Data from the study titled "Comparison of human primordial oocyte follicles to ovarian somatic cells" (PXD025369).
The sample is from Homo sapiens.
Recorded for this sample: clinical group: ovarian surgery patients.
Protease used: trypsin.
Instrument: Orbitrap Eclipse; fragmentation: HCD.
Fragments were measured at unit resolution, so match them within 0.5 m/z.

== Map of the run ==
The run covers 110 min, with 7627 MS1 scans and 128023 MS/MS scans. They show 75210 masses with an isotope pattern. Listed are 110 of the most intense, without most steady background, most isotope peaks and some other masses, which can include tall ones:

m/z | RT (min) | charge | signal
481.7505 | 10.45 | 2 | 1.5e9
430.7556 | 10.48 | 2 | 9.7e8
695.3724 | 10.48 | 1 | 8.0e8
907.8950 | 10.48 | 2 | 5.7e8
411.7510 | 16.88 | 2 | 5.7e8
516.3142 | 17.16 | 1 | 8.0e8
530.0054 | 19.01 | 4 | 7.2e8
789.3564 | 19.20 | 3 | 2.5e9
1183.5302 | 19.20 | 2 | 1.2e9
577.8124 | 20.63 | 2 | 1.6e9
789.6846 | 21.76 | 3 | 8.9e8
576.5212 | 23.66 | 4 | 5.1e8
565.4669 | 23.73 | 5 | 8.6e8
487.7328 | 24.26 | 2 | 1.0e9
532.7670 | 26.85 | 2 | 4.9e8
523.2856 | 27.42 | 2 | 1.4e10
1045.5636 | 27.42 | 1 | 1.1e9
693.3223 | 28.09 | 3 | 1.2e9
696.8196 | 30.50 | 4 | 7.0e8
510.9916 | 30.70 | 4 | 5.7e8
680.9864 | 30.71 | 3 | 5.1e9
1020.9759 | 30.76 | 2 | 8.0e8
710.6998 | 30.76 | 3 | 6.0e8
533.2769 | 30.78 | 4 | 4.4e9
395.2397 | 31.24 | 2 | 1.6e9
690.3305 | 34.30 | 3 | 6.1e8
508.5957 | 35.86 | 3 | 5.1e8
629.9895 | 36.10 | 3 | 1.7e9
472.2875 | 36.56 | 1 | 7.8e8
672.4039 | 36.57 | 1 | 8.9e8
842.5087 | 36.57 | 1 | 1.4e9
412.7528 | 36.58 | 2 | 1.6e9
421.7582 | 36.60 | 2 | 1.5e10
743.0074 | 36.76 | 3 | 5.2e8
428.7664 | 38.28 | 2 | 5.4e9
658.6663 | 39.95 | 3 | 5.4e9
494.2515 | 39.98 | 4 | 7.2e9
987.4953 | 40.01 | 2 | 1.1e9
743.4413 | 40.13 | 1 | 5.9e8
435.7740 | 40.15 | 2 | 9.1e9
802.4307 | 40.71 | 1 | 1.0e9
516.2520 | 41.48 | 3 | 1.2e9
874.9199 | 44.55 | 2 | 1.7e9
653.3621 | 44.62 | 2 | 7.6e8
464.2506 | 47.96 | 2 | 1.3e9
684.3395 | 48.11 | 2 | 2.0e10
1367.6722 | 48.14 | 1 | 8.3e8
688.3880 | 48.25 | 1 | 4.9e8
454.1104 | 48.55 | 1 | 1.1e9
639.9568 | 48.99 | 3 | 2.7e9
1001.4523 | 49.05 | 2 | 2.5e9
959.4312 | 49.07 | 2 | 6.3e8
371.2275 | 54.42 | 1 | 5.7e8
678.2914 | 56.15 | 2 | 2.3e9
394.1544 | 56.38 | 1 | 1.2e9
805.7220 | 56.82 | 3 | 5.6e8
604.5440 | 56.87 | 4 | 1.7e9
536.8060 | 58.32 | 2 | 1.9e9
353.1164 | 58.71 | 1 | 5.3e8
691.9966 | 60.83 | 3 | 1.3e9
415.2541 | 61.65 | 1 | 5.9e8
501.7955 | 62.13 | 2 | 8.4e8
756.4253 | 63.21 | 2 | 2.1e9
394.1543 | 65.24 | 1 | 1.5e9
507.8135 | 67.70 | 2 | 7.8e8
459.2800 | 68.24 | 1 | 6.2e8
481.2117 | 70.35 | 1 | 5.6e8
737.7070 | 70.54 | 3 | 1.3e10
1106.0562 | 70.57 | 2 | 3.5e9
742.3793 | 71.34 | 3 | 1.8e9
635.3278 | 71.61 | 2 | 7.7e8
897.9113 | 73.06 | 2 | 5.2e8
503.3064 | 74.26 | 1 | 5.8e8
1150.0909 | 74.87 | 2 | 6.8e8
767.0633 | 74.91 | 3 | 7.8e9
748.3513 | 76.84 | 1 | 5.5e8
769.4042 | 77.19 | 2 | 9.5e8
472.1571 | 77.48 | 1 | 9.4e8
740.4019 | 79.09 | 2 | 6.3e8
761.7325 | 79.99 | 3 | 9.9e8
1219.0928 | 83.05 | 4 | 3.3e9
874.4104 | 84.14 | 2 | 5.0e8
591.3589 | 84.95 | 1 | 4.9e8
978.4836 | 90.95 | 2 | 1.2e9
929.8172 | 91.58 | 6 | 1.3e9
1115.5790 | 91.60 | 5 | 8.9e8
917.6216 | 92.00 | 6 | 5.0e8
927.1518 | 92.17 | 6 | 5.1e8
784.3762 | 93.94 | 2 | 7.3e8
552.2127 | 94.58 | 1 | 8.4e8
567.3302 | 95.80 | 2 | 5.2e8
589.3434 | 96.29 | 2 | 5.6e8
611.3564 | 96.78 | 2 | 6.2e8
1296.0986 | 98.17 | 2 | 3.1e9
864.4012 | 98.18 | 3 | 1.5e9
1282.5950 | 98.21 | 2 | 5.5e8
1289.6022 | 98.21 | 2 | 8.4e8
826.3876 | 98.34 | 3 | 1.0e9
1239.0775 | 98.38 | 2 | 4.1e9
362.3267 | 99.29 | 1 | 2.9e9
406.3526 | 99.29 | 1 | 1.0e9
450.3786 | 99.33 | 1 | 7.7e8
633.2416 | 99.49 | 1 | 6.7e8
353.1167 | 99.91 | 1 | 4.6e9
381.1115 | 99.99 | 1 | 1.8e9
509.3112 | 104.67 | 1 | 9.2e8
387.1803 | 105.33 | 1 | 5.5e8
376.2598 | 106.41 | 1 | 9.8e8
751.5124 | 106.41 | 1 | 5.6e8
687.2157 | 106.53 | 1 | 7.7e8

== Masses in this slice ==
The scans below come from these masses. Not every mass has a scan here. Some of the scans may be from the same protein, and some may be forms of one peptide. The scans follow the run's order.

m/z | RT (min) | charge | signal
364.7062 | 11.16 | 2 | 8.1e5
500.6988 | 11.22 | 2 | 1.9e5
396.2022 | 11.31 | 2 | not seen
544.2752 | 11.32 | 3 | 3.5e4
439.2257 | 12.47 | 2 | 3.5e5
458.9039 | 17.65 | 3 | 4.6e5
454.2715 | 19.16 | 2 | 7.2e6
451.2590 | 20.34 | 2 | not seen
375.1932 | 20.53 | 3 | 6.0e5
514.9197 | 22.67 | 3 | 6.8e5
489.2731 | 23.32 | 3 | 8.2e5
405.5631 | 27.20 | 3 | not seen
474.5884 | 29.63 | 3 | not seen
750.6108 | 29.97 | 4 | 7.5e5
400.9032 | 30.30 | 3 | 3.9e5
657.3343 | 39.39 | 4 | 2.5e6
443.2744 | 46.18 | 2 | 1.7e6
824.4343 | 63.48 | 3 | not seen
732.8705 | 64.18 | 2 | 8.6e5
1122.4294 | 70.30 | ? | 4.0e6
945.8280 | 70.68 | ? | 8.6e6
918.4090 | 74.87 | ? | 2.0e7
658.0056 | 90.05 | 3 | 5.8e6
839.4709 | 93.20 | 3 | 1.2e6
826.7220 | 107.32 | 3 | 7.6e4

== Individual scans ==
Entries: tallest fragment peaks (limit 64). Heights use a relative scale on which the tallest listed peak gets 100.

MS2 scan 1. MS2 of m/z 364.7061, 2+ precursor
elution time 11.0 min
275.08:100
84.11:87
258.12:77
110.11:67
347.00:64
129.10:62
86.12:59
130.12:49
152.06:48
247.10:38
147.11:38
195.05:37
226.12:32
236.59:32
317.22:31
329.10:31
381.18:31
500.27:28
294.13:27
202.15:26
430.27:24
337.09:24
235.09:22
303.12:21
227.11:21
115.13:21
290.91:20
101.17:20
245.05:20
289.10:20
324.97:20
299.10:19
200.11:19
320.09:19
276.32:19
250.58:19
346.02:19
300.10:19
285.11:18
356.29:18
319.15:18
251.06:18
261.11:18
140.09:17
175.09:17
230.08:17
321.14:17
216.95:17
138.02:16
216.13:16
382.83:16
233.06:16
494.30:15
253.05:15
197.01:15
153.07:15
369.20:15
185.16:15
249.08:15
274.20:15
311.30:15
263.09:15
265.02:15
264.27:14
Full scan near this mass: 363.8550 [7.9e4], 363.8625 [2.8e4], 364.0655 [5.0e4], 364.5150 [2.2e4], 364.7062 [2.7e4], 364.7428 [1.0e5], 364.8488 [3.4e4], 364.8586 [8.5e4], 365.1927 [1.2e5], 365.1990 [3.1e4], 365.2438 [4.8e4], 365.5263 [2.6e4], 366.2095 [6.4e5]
Assignment: AGEAPRK
Estimated confidence: more likely than not, 65%
Protein: MICAL-like protein 2 (MICALL2, Q8IY33), if the peptide is right
Ion assignments: y1 at 147.11, y2 at 303.12, b2 at 129.10, b3 at 258.12, b4 at 329.10, a3 at 230.08

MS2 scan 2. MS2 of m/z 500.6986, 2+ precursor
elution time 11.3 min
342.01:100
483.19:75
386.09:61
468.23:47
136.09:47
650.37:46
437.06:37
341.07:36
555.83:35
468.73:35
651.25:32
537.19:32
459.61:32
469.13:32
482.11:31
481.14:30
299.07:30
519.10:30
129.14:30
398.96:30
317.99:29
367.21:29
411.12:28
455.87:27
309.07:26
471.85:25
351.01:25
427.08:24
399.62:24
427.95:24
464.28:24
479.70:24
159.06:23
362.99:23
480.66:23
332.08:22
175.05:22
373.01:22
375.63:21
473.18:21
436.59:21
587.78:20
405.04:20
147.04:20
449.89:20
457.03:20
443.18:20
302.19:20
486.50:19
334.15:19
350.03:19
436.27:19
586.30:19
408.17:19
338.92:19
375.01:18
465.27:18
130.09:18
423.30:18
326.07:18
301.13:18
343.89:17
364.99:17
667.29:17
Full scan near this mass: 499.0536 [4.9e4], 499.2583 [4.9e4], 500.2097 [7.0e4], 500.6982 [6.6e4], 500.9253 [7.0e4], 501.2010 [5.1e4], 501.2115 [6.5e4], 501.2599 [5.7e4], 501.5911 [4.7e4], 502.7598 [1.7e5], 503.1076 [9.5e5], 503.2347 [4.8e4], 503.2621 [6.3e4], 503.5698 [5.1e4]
Assignment: DAM(ox)MAM(ox)NGK
Estimated confidence: more likely than not, 80%
Other candidates: DAM(ox)M(ox)AMNGK [less likely, 10%]
Localization is not certain.
Protein: Cold-inducible RNA-binding protein (CIRBP, Q14011)
Ion assignments (first sequence): y1 at 147.04, y3 at 317.99, y6 at 667.29, b3 at 334.15, y1-18 at 129.14, a2 at 159.06

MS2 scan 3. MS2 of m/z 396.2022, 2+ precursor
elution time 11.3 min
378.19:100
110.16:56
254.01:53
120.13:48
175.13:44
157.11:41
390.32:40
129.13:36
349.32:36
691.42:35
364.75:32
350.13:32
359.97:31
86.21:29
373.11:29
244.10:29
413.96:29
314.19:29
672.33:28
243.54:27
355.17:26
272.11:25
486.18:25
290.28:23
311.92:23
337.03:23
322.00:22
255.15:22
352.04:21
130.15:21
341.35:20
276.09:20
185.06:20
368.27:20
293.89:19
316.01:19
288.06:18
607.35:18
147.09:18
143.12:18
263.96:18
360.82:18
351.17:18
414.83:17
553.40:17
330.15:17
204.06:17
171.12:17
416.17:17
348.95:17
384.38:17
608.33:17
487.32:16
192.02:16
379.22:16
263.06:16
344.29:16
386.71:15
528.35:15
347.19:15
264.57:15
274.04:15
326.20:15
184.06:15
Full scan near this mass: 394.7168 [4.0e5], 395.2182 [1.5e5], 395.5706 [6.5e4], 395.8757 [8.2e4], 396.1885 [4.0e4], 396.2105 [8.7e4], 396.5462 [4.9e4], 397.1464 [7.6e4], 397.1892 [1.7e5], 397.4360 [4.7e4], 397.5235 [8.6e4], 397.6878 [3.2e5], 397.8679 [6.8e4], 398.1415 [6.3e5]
Assignment: ALSM(ox)PEK
Estimated confidence: almost certain, 99%
Protein: F-box only protein 7 (FBXO7, Q9Y3I1)
Ion assignments: y1 at 147.09, y2 at 276.09, y3 at 373.11, y5 at 607.35, b2 at 185.06, b3 at 272.11, y1-18 at 129.13, b3-18 at 254.01, a2 at 157.11, a3 at 244.10, imm(L/I) at 86.21

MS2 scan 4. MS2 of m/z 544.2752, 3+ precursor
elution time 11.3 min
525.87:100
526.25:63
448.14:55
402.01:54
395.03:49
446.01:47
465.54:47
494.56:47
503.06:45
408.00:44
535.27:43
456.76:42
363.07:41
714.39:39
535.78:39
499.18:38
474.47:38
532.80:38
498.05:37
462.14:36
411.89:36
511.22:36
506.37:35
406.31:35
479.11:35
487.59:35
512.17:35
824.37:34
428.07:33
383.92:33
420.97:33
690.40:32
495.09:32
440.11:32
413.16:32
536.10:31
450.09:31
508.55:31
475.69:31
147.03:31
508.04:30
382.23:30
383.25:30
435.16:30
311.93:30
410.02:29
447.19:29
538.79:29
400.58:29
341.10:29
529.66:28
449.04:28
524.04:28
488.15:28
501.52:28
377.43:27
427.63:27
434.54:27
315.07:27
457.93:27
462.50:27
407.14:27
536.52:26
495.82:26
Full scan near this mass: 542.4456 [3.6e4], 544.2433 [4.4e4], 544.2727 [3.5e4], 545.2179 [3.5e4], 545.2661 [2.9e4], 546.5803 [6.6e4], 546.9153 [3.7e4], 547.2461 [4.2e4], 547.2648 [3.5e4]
Assignment: not identified

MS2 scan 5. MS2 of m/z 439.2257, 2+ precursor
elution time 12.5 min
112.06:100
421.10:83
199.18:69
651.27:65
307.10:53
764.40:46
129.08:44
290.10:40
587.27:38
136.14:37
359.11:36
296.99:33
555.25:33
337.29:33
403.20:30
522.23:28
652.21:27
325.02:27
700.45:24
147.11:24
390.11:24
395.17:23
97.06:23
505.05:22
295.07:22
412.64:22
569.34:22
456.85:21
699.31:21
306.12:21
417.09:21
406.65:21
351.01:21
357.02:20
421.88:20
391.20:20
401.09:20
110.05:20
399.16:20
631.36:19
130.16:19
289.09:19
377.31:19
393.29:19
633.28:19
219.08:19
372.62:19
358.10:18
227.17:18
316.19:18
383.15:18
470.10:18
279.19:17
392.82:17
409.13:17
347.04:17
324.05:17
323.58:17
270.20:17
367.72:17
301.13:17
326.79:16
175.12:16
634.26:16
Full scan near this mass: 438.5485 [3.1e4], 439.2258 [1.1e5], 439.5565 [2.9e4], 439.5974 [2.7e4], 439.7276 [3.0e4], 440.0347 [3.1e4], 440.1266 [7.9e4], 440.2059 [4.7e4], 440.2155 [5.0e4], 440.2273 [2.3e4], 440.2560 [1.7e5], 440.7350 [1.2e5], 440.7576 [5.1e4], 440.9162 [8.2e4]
Assignment: LLENM(ox)NK
Estimated confidence: highly likely, 85%
Other candidates: LITEMDR [less likely, 10%]
More than one sequence is compatible with the scan.
Ion assignments (first sequence): y1 at 147.11, y4 at 522.23, y5 at 651.27, y6 at 764.40, b2 at 227.17, b4 at 470.10, y1-18 at 129.08, y3-18 at 390.11, a2 at 199.18, y5 13C at 652.21

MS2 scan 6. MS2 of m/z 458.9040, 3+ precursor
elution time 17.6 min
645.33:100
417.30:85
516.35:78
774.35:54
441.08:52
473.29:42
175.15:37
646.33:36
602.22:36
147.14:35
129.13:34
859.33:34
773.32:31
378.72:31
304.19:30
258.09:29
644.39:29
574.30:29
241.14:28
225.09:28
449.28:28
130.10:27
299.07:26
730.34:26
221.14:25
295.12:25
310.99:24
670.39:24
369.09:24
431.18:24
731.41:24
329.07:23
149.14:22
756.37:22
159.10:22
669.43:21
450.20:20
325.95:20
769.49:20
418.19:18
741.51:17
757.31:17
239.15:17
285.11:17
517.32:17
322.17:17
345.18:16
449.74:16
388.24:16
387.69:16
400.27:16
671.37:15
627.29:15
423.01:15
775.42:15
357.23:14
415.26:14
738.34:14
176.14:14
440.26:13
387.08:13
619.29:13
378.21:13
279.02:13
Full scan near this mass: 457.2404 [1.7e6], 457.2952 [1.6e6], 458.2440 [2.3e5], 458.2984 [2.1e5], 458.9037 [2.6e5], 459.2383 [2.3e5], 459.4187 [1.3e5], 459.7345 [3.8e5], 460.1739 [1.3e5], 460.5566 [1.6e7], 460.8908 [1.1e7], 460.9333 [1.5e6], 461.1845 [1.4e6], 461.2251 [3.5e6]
Assignment: TRSQEQEVLER
Estimated confidence: almost certain, 99%
Protein: Apoptotic chromatin condensation inducer in the nucleus (ACIN1, Q9UKV3)
Ion assignments: y1 at 175.15, y2 at 304.19, y3 at 417.30, y4 at 516.35, y5 at 645.33, y6 at 773.32, y6^2+ at 387.69, b2 at 258.09, b3 at 345.18, b4 at 473.29, b5 at 602.22, b6 at 730.34, b7 at 859.33, b2-17 at 241.14, y3 13C at 418.19, y4 13C at 517.32, y5 13C at 646.33

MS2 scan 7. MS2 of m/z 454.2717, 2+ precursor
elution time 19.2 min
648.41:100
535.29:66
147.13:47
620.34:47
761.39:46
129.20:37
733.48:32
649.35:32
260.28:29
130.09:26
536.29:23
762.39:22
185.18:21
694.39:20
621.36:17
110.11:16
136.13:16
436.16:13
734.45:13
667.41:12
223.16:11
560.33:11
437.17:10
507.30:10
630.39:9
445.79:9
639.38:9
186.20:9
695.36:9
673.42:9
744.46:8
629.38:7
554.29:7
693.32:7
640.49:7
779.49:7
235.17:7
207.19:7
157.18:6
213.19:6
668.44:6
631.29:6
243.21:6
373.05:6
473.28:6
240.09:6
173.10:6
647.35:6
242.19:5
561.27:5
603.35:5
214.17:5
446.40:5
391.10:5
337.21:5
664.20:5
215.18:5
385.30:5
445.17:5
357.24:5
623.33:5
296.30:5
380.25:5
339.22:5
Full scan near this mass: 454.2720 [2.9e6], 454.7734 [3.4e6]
Assignment: RGASYILK
Estimated confidence: almost certain, 99%
Protein: Leukocyte elastase inhibitor (SERPINB1, P30740)
Ion assignments: y1 at 147.13, y2 at 260.28, y5 at 623.33, y6 at 694.39, b2 at 214.17, b5 at 535.29, b6 at 648.41, b7 at 761.39, y2-18 at 242.19, y2-17 at 243.21, b6-18 at 630.39, b7-17 at 744.46, a1 at 129.20, a5 at 507.30, a7 or y7-18 at 733.48, imm(Y) at 136.13, b6 13C at 649.35, y6 13C at 695.36, b7 13C at 762.39

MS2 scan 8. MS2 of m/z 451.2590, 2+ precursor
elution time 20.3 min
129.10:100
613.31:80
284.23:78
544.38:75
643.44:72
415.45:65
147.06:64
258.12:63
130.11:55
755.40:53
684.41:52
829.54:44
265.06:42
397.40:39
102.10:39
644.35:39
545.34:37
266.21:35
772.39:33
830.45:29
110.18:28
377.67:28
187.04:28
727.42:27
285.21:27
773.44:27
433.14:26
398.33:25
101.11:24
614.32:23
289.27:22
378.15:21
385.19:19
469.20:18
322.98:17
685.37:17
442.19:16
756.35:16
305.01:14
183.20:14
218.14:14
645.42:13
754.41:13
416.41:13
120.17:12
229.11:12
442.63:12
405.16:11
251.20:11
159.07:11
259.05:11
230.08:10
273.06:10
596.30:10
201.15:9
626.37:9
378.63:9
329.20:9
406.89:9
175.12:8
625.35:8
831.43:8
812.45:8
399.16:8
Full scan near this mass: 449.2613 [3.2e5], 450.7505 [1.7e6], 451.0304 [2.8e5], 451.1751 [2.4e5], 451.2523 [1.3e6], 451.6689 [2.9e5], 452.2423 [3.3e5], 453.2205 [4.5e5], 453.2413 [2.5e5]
Assignment: EEVVRAAK
Estimated confidence: almost certain, 99%
Protein: Integrin alpha-10 (ITGA10, O75578)
Ion assignments: y1 at 147.06, y2 at 218.14, y3 at 289.27, y5 at 544.38, y6 at 643.44, y7 at 772.39, b2 at 259.05, b5 at 613.31, b6 at 684.41, b7 at 755.40, y1-18 at 129.10, y2-17 at 201.15, y6-17 at 626.37, y7-18 at 754.41, b5-17 at 596.30, a1 at 102.10, a7 at 727.42, prec-18^2+ at 442.19, b5 13C at 614.32, y6 13C at 644.35, b6 13C at 685.37, b7 13C at 756.35

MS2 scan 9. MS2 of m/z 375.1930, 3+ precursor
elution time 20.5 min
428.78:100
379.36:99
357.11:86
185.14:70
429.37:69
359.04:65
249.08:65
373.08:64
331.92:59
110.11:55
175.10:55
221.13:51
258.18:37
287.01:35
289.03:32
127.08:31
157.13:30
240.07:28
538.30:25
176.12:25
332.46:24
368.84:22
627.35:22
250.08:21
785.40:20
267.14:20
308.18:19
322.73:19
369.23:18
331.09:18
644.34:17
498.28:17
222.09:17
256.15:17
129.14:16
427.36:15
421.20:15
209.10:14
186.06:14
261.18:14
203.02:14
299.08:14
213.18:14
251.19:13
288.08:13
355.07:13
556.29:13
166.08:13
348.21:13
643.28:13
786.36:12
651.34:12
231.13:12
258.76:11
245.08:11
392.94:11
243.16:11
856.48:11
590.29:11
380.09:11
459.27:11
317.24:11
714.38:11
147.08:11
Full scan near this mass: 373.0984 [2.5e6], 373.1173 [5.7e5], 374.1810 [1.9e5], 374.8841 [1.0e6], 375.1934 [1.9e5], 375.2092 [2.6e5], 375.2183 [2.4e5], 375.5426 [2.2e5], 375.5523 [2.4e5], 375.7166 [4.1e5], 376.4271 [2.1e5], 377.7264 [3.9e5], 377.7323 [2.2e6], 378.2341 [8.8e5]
Assignment: QEKQ(deam)ELYGK
Estimated confidence: more likely than not, 65%
Other candidates: Q(deam)EKQELYGK [less likely, 30%]
Localization is not certain.
Protein: Golgin subfamily B member 1 (GOLGB1, Q14789)
Ion assignments (first sequence): y1 at 147.08, y8^2+ at 498.28, b5 at 644.34, b5^2+ at 322.73, b6^2+ at 379.36, y1-18 at 129.14, b2-18 at 240.07, b2 or b4^2+ at 258.18

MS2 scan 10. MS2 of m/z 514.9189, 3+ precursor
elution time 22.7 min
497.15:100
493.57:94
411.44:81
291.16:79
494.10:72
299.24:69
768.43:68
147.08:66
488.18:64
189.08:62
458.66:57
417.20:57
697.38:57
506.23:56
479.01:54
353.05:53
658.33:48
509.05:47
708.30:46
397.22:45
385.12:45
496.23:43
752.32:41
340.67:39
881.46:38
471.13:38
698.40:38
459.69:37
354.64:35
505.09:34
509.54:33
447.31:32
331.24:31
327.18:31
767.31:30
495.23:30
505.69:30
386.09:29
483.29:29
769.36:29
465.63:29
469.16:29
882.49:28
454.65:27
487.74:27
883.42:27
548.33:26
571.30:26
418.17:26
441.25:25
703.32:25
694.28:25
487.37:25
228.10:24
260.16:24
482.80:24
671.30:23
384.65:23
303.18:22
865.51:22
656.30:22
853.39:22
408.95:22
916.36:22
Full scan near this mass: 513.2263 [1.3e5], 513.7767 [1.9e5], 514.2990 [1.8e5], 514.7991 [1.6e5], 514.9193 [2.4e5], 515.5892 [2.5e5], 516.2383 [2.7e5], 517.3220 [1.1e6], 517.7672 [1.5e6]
Assignment: HDREGLLSM(ox)ANAGR
Estimated confidence: almost certain, 99%
Protein: Peptidyl-prolyl cis-trans isomerase D (PPID, Q08752)
Ion assignments: y3 at 303.18, y4 at 417.20, y5 at 488.18, y13^2+ at 703.32, b6 at 708.30, b6^2+ at 354.64, b7^2+ at 411.44, b8^2+ at 454.65, b12^2+ at 656.30, prec-18^3+ at 509.05

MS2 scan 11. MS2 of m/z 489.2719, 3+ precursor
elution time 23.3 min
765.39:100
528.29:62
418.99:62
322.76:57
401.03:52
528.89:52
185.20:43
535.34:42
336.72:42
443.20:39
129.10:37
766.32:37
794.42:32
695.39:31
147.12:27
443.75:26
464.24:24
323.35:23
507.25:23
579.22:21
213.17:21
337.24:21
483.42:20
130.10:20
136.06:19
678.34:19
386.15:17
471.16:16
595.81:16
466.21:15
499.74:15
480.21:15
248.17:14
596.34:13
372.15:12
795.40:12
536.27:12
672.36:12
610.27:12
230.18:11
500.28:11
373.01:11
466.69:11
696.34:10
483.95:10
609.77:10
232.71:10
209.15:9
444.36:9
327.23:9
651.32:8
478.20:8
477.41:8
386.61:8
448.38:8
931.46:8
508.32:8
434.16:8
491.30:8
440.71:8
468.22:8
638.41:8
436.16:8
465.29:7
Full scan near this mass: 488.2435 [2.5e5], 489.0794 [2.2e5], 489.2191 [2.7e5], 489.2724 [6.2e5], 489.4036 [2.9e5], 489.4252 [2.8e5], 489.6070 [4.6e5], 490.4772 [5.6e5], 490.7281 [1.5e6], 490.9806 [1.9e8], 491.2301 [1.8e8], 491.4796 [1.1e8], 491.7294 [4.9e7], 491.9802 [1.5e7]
Assignment: RAVHAHVNLGYTK
Estimated confidence: almost certain, 99%
Protein: Protein NipSnap homolog 3A (NIPSNAP3A, Q9UFN0)
Ion assignments: y1 at 147.12, y2 at 248.17, y4 at 468.22, y6 at 695.39, y7 at 794.42, y8 at 931.46, y8^2+ at 466.21, b3 at 327.23, b4 at 464.24, b4^2+ at 232.71, b5 at 535.34, b6 at 672.36, b6^2+ at 336.72, b7^2+ at 386.15, b8^2+ at 443.20, b9^2+ at 499.74, b10^2+ at 528.29, b11^2+ at 609.77, b12^3+ at 440.71, y2-18 at 230.18, y6-17 at 678.34, b12-18^2+ at 651.32, a4 at 436.16, a1 or y1-18 at 129.10, prec-18^3+ at 483.42, imm(Y) at 136.06, b4 13C at 465.29, b5 13C at 536.27, y6 13C at 696.34, y7 13C at 795.40

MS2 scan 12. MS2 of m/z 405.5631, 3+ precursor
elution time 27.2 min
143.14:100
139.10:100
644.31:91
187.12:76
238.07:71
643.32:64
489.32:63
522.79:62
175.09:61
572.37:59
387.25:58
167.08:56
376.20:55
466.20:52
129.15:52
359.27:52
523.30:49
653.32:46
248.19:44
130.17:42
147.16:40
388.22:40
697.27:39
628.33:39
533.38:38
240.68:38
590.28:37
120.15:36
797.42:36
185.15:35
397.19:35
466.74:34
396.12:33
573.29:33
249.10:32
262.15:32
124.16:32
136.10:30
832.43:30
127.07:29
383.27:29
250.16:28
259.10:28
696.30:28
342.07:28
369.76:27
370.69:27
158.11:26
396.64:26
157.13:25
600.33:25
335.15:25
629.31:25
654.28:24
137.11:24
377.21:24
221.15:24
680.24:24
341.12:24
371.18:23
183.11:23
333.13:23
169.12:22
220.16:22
Assignment: GLLVDRPSETK
Estimated confidence: almost certain, 99%
Protein: Apoptotic chromatin condensation inducer in the nucleus (ACIN1, Q9UKV3)
Ion assignments: y1 at 147.16, y2 at 248.19, y6^2+ at 359.27, y7 at 832.43, y8^2+ at 466.20, y9^2+ at 522.79, b4 at 383.27, b7^2+ at 376.20, y1-18 at 129.15, a2 at 143.14

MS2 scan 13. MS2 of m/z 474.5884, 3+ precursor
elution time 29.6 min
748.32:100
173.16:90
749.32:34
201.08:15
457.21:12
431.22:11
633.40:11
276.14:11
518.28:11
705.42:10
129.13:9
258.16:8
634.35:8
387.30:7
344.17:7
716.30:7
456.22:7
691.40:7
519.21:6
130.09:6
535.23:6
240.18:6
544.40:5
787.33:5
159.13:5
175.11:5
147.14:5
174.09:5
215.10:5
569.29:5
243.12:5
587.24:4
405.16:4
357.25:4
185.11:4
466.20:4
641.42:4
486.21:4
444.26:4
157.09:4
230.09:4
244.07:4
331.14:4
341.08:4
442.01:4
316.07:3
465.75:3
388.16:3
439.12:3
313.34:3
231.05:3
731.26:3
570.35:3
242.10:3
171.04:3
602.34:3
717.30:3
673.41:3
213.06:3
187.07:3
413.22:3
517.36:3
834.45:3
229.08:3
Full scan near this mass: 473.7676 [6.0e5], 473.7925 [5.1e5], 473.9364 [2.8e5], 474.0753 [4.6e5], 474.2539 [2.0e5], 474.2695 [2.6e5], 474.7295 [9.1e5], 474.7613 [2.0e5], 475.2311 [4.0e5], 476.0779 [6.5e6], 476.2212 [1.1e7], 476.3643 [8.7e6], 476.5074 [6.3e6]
Assignment: RTVETEAVQM(ox)LK at M+1
Estimated confidence: almost certain, 99%
Protein: Serine/threonine-protein phosphatase 2A 56 kDa regulatory subunit delta isoform (PPP2R5D, Q14738)
Ion assignments: y1 at 147.14, y4 at 535.23, y5 at 634.35, y6 at 705.42, y7 at 834.45, b2 at 258.16, b3 at 357.25, b4 at 486.21, b5 at 587.24, b6 at 716.30, b7 at 787.33, y4-17 at 518.28, b5-18 at 569.29, a1 at 129.13, a2 at 230.09, b6 13C at 717.30

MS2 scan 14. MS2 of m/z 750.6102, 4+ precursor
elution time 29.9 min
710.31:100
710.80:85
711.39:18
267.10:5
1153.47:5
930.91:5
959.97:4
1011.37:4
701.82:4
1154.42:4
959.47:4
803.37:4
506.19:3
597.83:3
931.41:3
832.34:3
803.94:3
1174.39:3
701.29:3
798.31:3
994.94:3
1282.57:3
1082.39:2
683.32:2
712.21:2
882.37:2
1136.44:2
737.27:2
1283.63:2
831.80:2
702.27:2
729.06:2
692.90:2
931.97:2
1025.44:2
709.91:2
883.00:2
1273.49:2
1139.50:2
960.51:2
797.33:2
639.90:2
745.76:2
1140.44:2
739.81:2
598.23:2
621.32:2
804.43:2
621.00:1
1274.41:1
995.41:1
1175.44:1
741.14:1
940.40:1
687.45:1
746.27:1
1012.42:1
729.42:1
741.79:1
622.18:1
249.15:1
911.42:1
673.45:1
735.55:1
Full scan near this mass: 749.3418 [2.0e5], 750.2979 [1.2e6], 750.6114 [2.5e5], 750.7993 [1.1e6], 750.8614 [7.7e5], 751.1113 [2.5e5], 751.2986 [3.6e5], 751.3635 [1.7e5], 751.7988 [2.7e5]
Assignment: GERGPP(ox)GESGAAGPTGPIGSRGPSGPP(ox)GPDGNK
Estimated confidence: less likely, 35%
Protein: Collagen alpha-2(I) chain (COL1A2, P08123), if the peptide is right
Ion assignments: y19^2+ at 882.37, y20^2+ at 930.91, y21^2+ at 959.47, y22^2+ at 994.94, b11 at 1011.37, b11^2+ at 506.19, b12 at 1082.39, y7-17 at 683.32, b24-18^3+ at 710.31, b11 13C at 1012.42

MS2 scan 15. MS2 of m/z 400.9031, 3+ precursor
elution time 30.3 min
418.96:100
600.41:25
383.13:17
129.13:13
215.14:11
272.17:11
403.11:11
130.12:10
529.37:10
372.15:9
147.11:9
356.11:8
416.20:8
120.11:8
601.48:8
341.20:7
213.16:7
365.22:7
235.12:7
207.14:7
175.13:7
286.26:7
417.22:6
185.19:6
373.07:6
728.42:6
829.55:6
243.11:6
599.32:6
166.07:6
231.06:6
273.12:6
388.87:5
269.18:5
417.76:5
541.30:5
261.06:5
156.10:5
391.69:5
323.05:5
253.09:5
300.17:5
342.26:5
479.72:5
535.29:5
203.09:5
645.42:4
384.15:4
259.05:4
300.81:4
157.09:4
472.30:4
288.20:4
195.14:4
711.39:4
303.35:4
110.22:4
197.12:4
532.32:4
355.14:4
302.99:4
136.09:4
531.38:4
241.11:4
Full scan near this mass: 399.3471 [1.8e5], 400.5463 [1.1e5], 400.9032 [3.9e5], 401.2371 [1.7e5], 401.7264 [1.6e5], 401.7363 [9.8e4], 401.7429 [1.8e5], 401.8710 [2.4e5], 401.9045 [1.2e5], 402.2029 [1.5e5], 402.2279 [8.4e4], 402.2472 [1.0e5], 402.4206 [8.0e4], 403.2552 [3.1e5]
Assignment: LEETQALLRK
Estimated confidence: highly likely, 90%
Ion assignments: y1 at 147.11, y3 at 416.20, y4 at 529.37, y5 at 600.41, y5^2+ at 300.81, y6 at 728.42, y7 at 829.55, b2 at 243.11, b3 at 372.15, y1-18 at 129.13, a2 at 215.14, y5 13C at 601.48

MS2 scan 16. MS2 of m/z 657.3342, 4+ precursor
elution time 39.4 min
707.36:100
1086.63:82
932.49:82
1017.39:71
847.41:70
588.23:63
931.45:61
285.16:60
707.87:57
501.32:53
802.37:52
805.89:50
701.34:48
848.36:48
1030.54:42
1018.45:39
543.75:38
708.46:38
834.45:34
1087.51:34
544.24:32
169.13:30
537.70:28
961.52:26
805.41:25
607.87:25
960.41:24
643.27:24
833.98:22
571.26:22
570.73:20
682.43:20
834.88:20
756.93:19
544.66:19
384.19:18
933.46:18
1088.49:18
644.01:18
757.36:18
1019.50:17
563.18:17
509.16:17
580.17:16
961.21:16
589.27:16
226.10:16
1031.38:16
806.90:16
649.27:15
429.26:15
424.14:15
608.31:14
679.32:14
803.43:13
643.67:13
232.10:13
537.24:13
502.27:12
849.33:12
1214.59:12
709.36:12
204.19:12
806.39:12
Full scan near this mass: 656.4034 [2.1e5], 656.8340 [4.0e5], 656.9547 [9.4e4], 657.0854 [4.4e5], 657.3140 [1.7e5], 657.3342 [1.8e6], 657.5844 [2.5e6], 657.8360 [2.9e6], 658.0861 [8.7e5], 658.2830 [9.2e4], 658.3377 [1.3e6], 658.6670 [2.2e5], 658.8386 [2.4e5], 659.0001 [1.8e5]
Assignment: GERGYP(ox)GNIGPVGAAGAP(ox)GPHGPVGPAGK
Estimated confidence: about even, 50%
Other candidates: GERGYP(ox)GNIGPVGAAGAPGP(ox)HGPVGPAGK [less likely, 20%]
Localization is not certain.
Protein: Collagen alpha-2(I) chain (COL1A2, P08123), if the peptide is right
Ion assignments (first sequence): y2 at 204.19, y5 at 429.26, y8 at 682.43, y12 at 1086.63, y12^2+ at 543.75, y14 at 1214.59, y15^2+ at 643.67, y16^2+ at 679.32, y18^2+ at 756.93, y19^2+ at 805.89, y19^3+ at 537.70, y20^2+ at 833.98, b5 at 563.18, b8 at 847.41, b8^2+ at 424.14, b9 at 960.41, b10 at 1017.39, b21^3+ at 649.27, b2-18 at 169.13, y14^2+ or y7-17 at 608.31, b8 13C at 848.36, b9 13C at 961.21, b10 13C at 1018.45, y12 13C at 1087.51

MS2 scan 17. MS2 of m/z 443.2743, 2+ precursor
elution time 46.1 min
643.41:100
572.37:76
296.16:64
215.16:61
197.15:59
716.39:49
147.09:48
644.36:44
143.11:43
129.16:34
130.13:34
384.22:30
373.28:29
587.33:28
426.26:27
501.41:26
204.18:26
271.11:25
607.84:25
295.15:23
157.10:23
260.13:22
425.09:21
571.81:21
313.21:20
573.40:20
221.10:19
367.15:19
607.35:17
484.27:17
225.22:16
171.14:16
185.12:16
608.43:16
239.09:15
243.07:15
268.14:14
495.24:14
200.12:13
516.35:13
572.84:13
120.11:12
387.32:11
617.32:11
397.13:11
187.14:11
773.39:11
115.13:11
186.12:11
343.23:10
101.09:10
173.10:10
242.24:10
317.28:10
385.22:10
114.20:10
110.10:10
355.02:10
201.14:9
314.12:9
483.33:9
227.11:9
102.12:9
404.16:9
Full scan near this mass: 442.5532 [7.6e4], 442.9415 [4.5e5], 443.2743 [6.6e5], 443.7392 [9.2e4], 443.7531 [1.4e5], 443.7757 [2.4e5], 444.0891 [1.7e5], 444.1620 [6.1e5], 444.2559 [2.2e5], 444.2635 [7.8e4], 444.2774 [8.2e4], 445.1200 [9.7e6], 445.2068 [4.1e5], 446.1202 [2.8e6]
Assignment: AIQAELLK
Estimated confidence: almost certain, 99%
Protein: Peptidyl-prolyl cis-trans isomerase D (PPID, Q08752)
Ion assignments: y1 at 147.09, y2 at 260.13, y3 at 373.28, y5 at 573.40, b2 at 185.12, b3 at 313.21, b4 at 384.22, y1-18 at 129.16, y4-18 at 484.27, b3-18 at 295.15, b3-17 at 296.16, b4-17 at 367.15, b5-18 at 495.24, a2 at 157.10, b4 13C at 385.22

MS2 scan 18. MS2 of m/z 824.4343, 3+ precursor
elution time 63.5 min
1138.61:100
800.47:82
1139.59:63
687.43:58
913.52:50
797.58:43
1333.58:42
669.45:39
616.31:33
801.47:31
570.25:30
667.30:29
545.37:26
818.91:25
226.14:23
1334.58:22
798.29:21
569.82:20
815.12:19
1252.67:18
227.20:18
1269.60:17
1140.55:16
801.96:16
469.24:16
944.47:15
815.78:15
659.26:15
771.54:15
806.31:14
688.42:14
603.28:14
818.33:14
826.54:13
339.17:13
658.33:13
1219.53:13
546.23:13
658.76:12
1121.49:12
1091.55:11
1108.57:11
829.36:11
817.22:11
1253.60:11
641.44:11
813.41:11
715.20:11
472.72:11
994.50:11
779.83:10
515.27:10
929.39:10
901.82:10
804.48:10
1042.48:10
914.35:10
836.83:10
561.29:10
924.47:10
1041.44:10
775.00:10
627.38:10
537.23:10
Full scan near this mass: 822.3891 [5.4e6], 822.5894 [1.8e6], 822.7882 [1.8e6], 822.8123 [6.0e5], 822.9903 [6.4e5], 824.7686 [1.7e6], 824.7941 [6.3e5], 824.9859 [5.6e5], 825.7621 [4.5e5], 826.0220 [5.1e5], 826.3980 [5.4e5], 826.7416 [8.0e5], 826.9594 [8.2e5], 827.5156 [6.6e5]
Assignment: ARQLTVQM(ox)M(ox)QNPQILAALQER
Estimated confidence: almost certain, 99%
Protein: Nucleosome assembly protein 1-like 1 (NAP1L1, P55209)
Ion assignments: y4 at 545.37, y5 at 616.31, y6 at 687.43, y7 at 800.47, y8 at 913.52, y9 at 1041.44, y10 at 1138.61, y10^2+ at 569.82, y11 at 1252.67, y15^2+ at 901.82, b4 at 469.24, b6 at 669.45, b7 at 797.58, b8 at 944.47, b8^2+ at 472.72, b9 at 1091.55, b10 at 1219.53, b11 at 1333.58, b11^2+ at 667.30, b13^2+ at 779.83, b3-17 at 339.17, b11-18^2+ at 658.33, y6 13C at 688.42, y7 13C at 801.47, y8 13C at 914.35, y10 13C at 1139.59, y11 13C at 1253.60, b11 13C at 1334.58

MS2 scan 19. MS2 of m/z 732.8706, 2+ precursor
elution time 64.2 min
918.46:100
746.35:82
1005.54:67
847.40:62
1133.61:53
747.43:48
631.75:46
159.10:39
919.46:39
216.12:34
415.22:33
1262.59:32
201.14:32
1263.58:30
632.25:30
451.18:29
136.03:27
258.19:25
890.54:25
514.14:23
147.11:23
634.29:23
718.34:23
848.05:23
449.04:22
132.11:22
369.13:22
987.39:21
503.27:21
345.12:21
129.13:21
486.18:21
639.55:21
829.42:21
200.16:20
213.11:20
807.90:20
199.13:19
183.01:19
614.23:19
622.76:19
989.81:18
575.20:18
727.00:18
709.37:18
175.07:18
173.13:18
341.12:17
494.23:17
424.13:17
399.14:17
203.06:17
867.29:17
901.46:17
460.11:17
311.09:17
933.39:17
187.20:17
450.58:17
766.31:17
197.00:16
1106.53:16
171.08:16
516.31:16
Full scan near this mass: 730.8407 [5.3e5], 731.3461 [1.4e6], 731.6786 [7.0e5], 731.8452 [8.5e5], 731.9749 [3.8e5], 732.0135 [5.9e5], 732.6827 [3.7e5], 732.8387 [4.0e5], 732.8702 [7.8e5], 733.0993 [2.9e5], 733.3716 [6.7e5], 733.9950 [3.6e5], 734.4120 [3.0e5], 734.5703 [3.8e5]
Assignment: RAEEFLTASQEAL
Estimated confidence: almost certain, 99%
Protein: Serine/threonine-protein phosphatase 2A 56 kDa regulatory subunit delta isoform (PPP2R5D, Q14738)
Ion assignments: y1 at 132.11, y2 at 203.06, y4 at 460.11, b4 at 486.18, b6 at 746.35, b7 at 847.40, b8 at 918.46, b9 at 1005.54, b9^2+ at 503.27, b10 at 1133.61, b11 at 1262.59, b11^2+ at 631.75, b7-18 at 829.42, b8-17 at 901.46, b9-18 at 987.39, a1 at 129.13, a2 at 200.16, a6 at 718.34, b6 13C at 747.43, b8 13C at 919.46, b11 13C at 1263.58

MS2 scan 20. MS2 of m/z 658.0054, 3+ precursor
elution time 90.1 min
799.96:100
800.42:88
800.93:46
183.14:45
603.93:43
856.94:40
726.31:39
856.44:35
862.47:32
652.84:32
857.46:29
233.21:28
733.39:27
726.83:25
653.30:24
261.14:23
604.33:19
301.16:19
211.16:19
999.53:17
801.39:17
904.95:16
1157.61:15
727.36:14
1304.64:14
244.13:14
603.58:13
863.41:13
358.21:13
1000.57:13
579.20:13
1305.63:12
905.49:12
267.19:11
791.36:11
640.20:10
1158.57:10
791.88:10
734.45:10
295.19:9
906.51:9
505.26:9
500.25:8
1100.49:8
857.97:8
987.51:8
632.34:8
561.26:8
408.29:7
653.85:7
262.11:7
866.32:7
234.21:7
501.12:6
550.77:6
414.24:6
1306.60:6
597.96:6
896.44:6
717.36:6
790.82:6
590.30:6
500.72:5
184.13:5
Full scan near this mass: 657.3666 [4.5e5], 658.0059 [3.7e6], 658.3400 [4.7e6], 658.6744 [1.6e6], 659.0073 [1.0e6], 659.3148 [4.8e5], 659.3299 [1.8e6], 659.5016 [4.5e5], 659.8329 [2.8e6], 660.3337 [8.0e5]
Assignment: YPIFFFGTHETAFLGPK
Estimated confidence: almost certain, 99%
Protein: Hepatoma-derived growth factor-related protein 2 (HDGFL2, Q7Z4V5) (or a close relative)
Ion assignments: y2 at 244.13, y3 at 301.16, y4 at 414.24, y5 at 561.26, y6 at 632.34, y7 at 733.39, y8 at 862.47, y9 at 999.53, y9^2+ at 500.25, y10 at 1100.49, y10^2+ at 550.77, y11 at 1157.61, y11^2+ at 579.20, y12 at 1304.64, y12^2+ at 652.84, y13^2+ at 726.31, y14^2+ at 799.96, y15^2+ at 856.94, y16^3+ at 603.93, b2 at 261.14, b6^2+ at 408.29, y13-18^2+ at 717.36, y14-18^2+ at 790.82, a2 at 233.21, y7 13C at 734.45, y8 13C at 863.41, y9 13C at 1000.57, y11 13C at 1158.57, y12 13C at 1305.63

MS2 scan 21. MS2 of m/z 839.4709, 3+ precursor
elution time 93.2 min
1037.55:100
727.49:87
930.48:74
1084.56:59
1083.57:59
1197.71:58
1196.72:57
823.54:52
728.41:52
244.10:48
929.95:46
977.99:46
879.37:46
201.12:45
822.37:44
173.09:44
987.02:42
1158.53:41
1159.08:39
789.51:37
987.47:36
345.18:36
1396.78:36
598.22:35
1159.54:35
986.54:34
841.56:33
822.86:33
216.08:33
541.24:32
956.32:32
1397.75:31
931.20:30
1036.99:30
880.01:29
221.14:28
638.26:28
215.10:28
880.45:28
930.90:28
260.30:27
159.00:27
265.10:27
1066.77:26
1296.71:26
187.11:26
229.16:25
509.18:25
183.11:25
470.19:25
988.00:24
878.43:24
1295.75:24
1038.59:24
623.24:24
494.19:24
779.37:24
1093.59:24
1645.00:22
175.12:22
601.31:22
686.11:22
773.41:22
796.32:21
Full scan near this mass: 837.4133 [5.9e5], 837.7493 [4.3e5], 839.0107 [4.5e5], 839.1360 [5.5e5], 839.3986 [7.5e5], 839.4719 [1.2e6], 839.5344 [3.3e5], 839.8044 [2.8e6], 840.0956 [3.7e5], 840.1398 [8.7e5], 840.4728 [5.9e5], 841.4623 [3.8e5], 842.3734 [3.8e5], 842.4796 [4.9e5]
Assignment: VTNETLTLTFTVLQDIPVRDLK
Estimated confidence: almost certain, 99%
Protein: Alpha-2-macroglobulin (A2M, Q7SIH1, Bos taurus), a common contaminant
Ion assignments: y2 at 260.30, y6 at 727.49, y9 at 1083.57, y10 at 1196.72, y11 at 1295.75, y12 at 1396.78, y14 at 1645.00, y14^2+ at 822.86, y15^2+ at 879.37, y16^2+ at 930.48, y17^2+ at 987.02, y18^2+ at 1037.55, y20^2+ at 1158.53, b2 at 201.12, b2-18 at 183.11, a2 at 173.09, y6 13C at 728.41, y12 13C at 1397.75

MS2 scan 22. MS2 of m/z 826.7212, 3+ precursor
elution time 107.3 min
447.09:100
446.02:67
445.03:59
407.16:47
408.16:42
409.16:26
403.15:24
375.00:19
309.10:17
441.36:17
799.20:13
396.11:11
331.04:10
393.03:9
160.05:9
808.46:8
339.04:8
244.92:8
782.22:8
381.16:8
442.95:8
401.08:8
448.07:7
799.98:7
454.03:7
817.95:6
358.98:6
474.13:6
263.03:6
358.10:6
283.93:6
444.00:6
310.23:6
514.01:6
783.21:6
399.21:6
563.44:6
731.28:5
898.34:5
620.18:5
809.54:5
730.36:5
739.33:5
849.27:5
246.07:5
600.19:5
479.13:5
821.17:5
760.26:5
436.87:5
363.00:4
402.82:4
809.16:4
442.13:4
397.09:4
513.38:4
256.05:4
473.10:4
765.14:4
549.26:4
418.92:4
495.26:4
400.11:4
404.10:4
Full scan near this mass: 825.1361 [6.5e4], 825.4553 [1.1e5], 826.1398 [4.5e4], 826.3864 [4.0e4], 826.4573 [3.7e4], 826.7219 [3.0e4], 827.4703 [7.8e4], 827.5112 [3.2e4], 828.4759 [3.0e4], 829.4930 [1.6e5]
Assignment: unassigned

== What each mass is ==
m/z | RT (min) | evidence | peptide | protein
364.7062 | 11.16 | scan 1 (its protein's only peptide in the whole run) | AGEAPRK (uncertain) | MICALL2, if the peptide is right (rests on one peptide)
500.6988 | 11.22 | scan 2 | DAM(ox)MAM(ox)NGK (site uncertain) | CIRBP
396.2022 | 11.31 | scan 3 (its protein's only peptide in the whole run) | ALSM(ox)PEK | FBXO7 (rests on one peptide)
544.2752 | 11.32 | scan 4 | unknown | -
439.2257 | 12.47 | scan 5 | LLENM(ox)NK | -
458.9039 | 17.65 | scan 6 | TRSQEQEVLER | ACIN1
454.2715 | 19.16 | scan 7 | RGASYILK | SERPINB1
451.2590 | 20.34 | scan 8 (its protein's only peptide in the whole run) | EEVVRAAK | ITGA10 (rests on one peptide)
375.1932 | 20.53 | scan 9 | QEKQ(deam)ELYGK (site uncertain) | GOLGB1
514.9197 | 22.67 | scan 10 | HDREGLLSM(ox)ANAGR | PPID
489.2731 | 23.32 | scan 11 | RAVHAHVNLGYTK | NIPSNAP3A
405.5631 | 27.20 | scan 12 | GLLVDRPSETK | ACIN1
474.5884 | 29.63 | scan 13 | RTVETEAVQM(ox)LK at M+1 | PPP2R5D
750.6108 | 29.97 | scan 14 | GERGPP(ox)GESGAAGPTGPIGSRGPSGPP(ox)GPDGNK (only a guess) | COL1A2, if the peptide is right
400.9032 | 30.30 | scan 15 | LEETQALLRK | -
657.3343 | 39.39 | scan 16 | GERGYP(ox)GNIGPVGAAGAP(ox)GPHGPVGPAGK (uncertain) | COL1A2, if the peptide is right
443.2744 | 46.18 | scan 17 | AIQAELLK | PPID
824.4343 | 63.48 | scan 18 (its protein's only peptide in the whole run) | ARQLTVQM(ox)M(ox)QNPQILAALQER | NAP1L1 (rests on one peptide)
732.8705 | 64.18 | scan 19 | RAEEFLTASQEAL | PPP2R5D
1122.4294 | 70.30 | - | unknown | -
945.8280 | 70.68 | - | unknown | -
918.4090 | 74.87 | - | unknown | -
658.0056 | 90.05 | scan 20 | YPIFFFGTHETAFLGPK | HDGFL2 (or a close relative)
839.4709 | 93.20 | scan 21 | VTNETLTLTFTVLQDIPVRDLK | A2M of Bos taurus, a contaminant
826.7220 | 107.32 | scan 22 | unknown | -

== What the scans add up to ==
- Scans 6 and 12: 2 peptides of Apoptotic chromatin condensation inducer in the nucleus (ACIN1, Q9UKV3). These scans cover residues 326-336 and 1097-1107 of its 1341 residues.
- Scans 10 and 17: 2 peptides of Peptidyl-prolyl cis-trans isomerase D (PPID, Q08752). These scans cover residues 112-125 and 342-349 of its 370 residues.
- Scans 13 and 19: 2 peptides of Serine/threonine-protein phosphatase 2A 56 kDa regulatory subunit delta isoform (PPP2R5D, Q14738). These scans cover residues 549-560 and 590-602 of its 602 residues.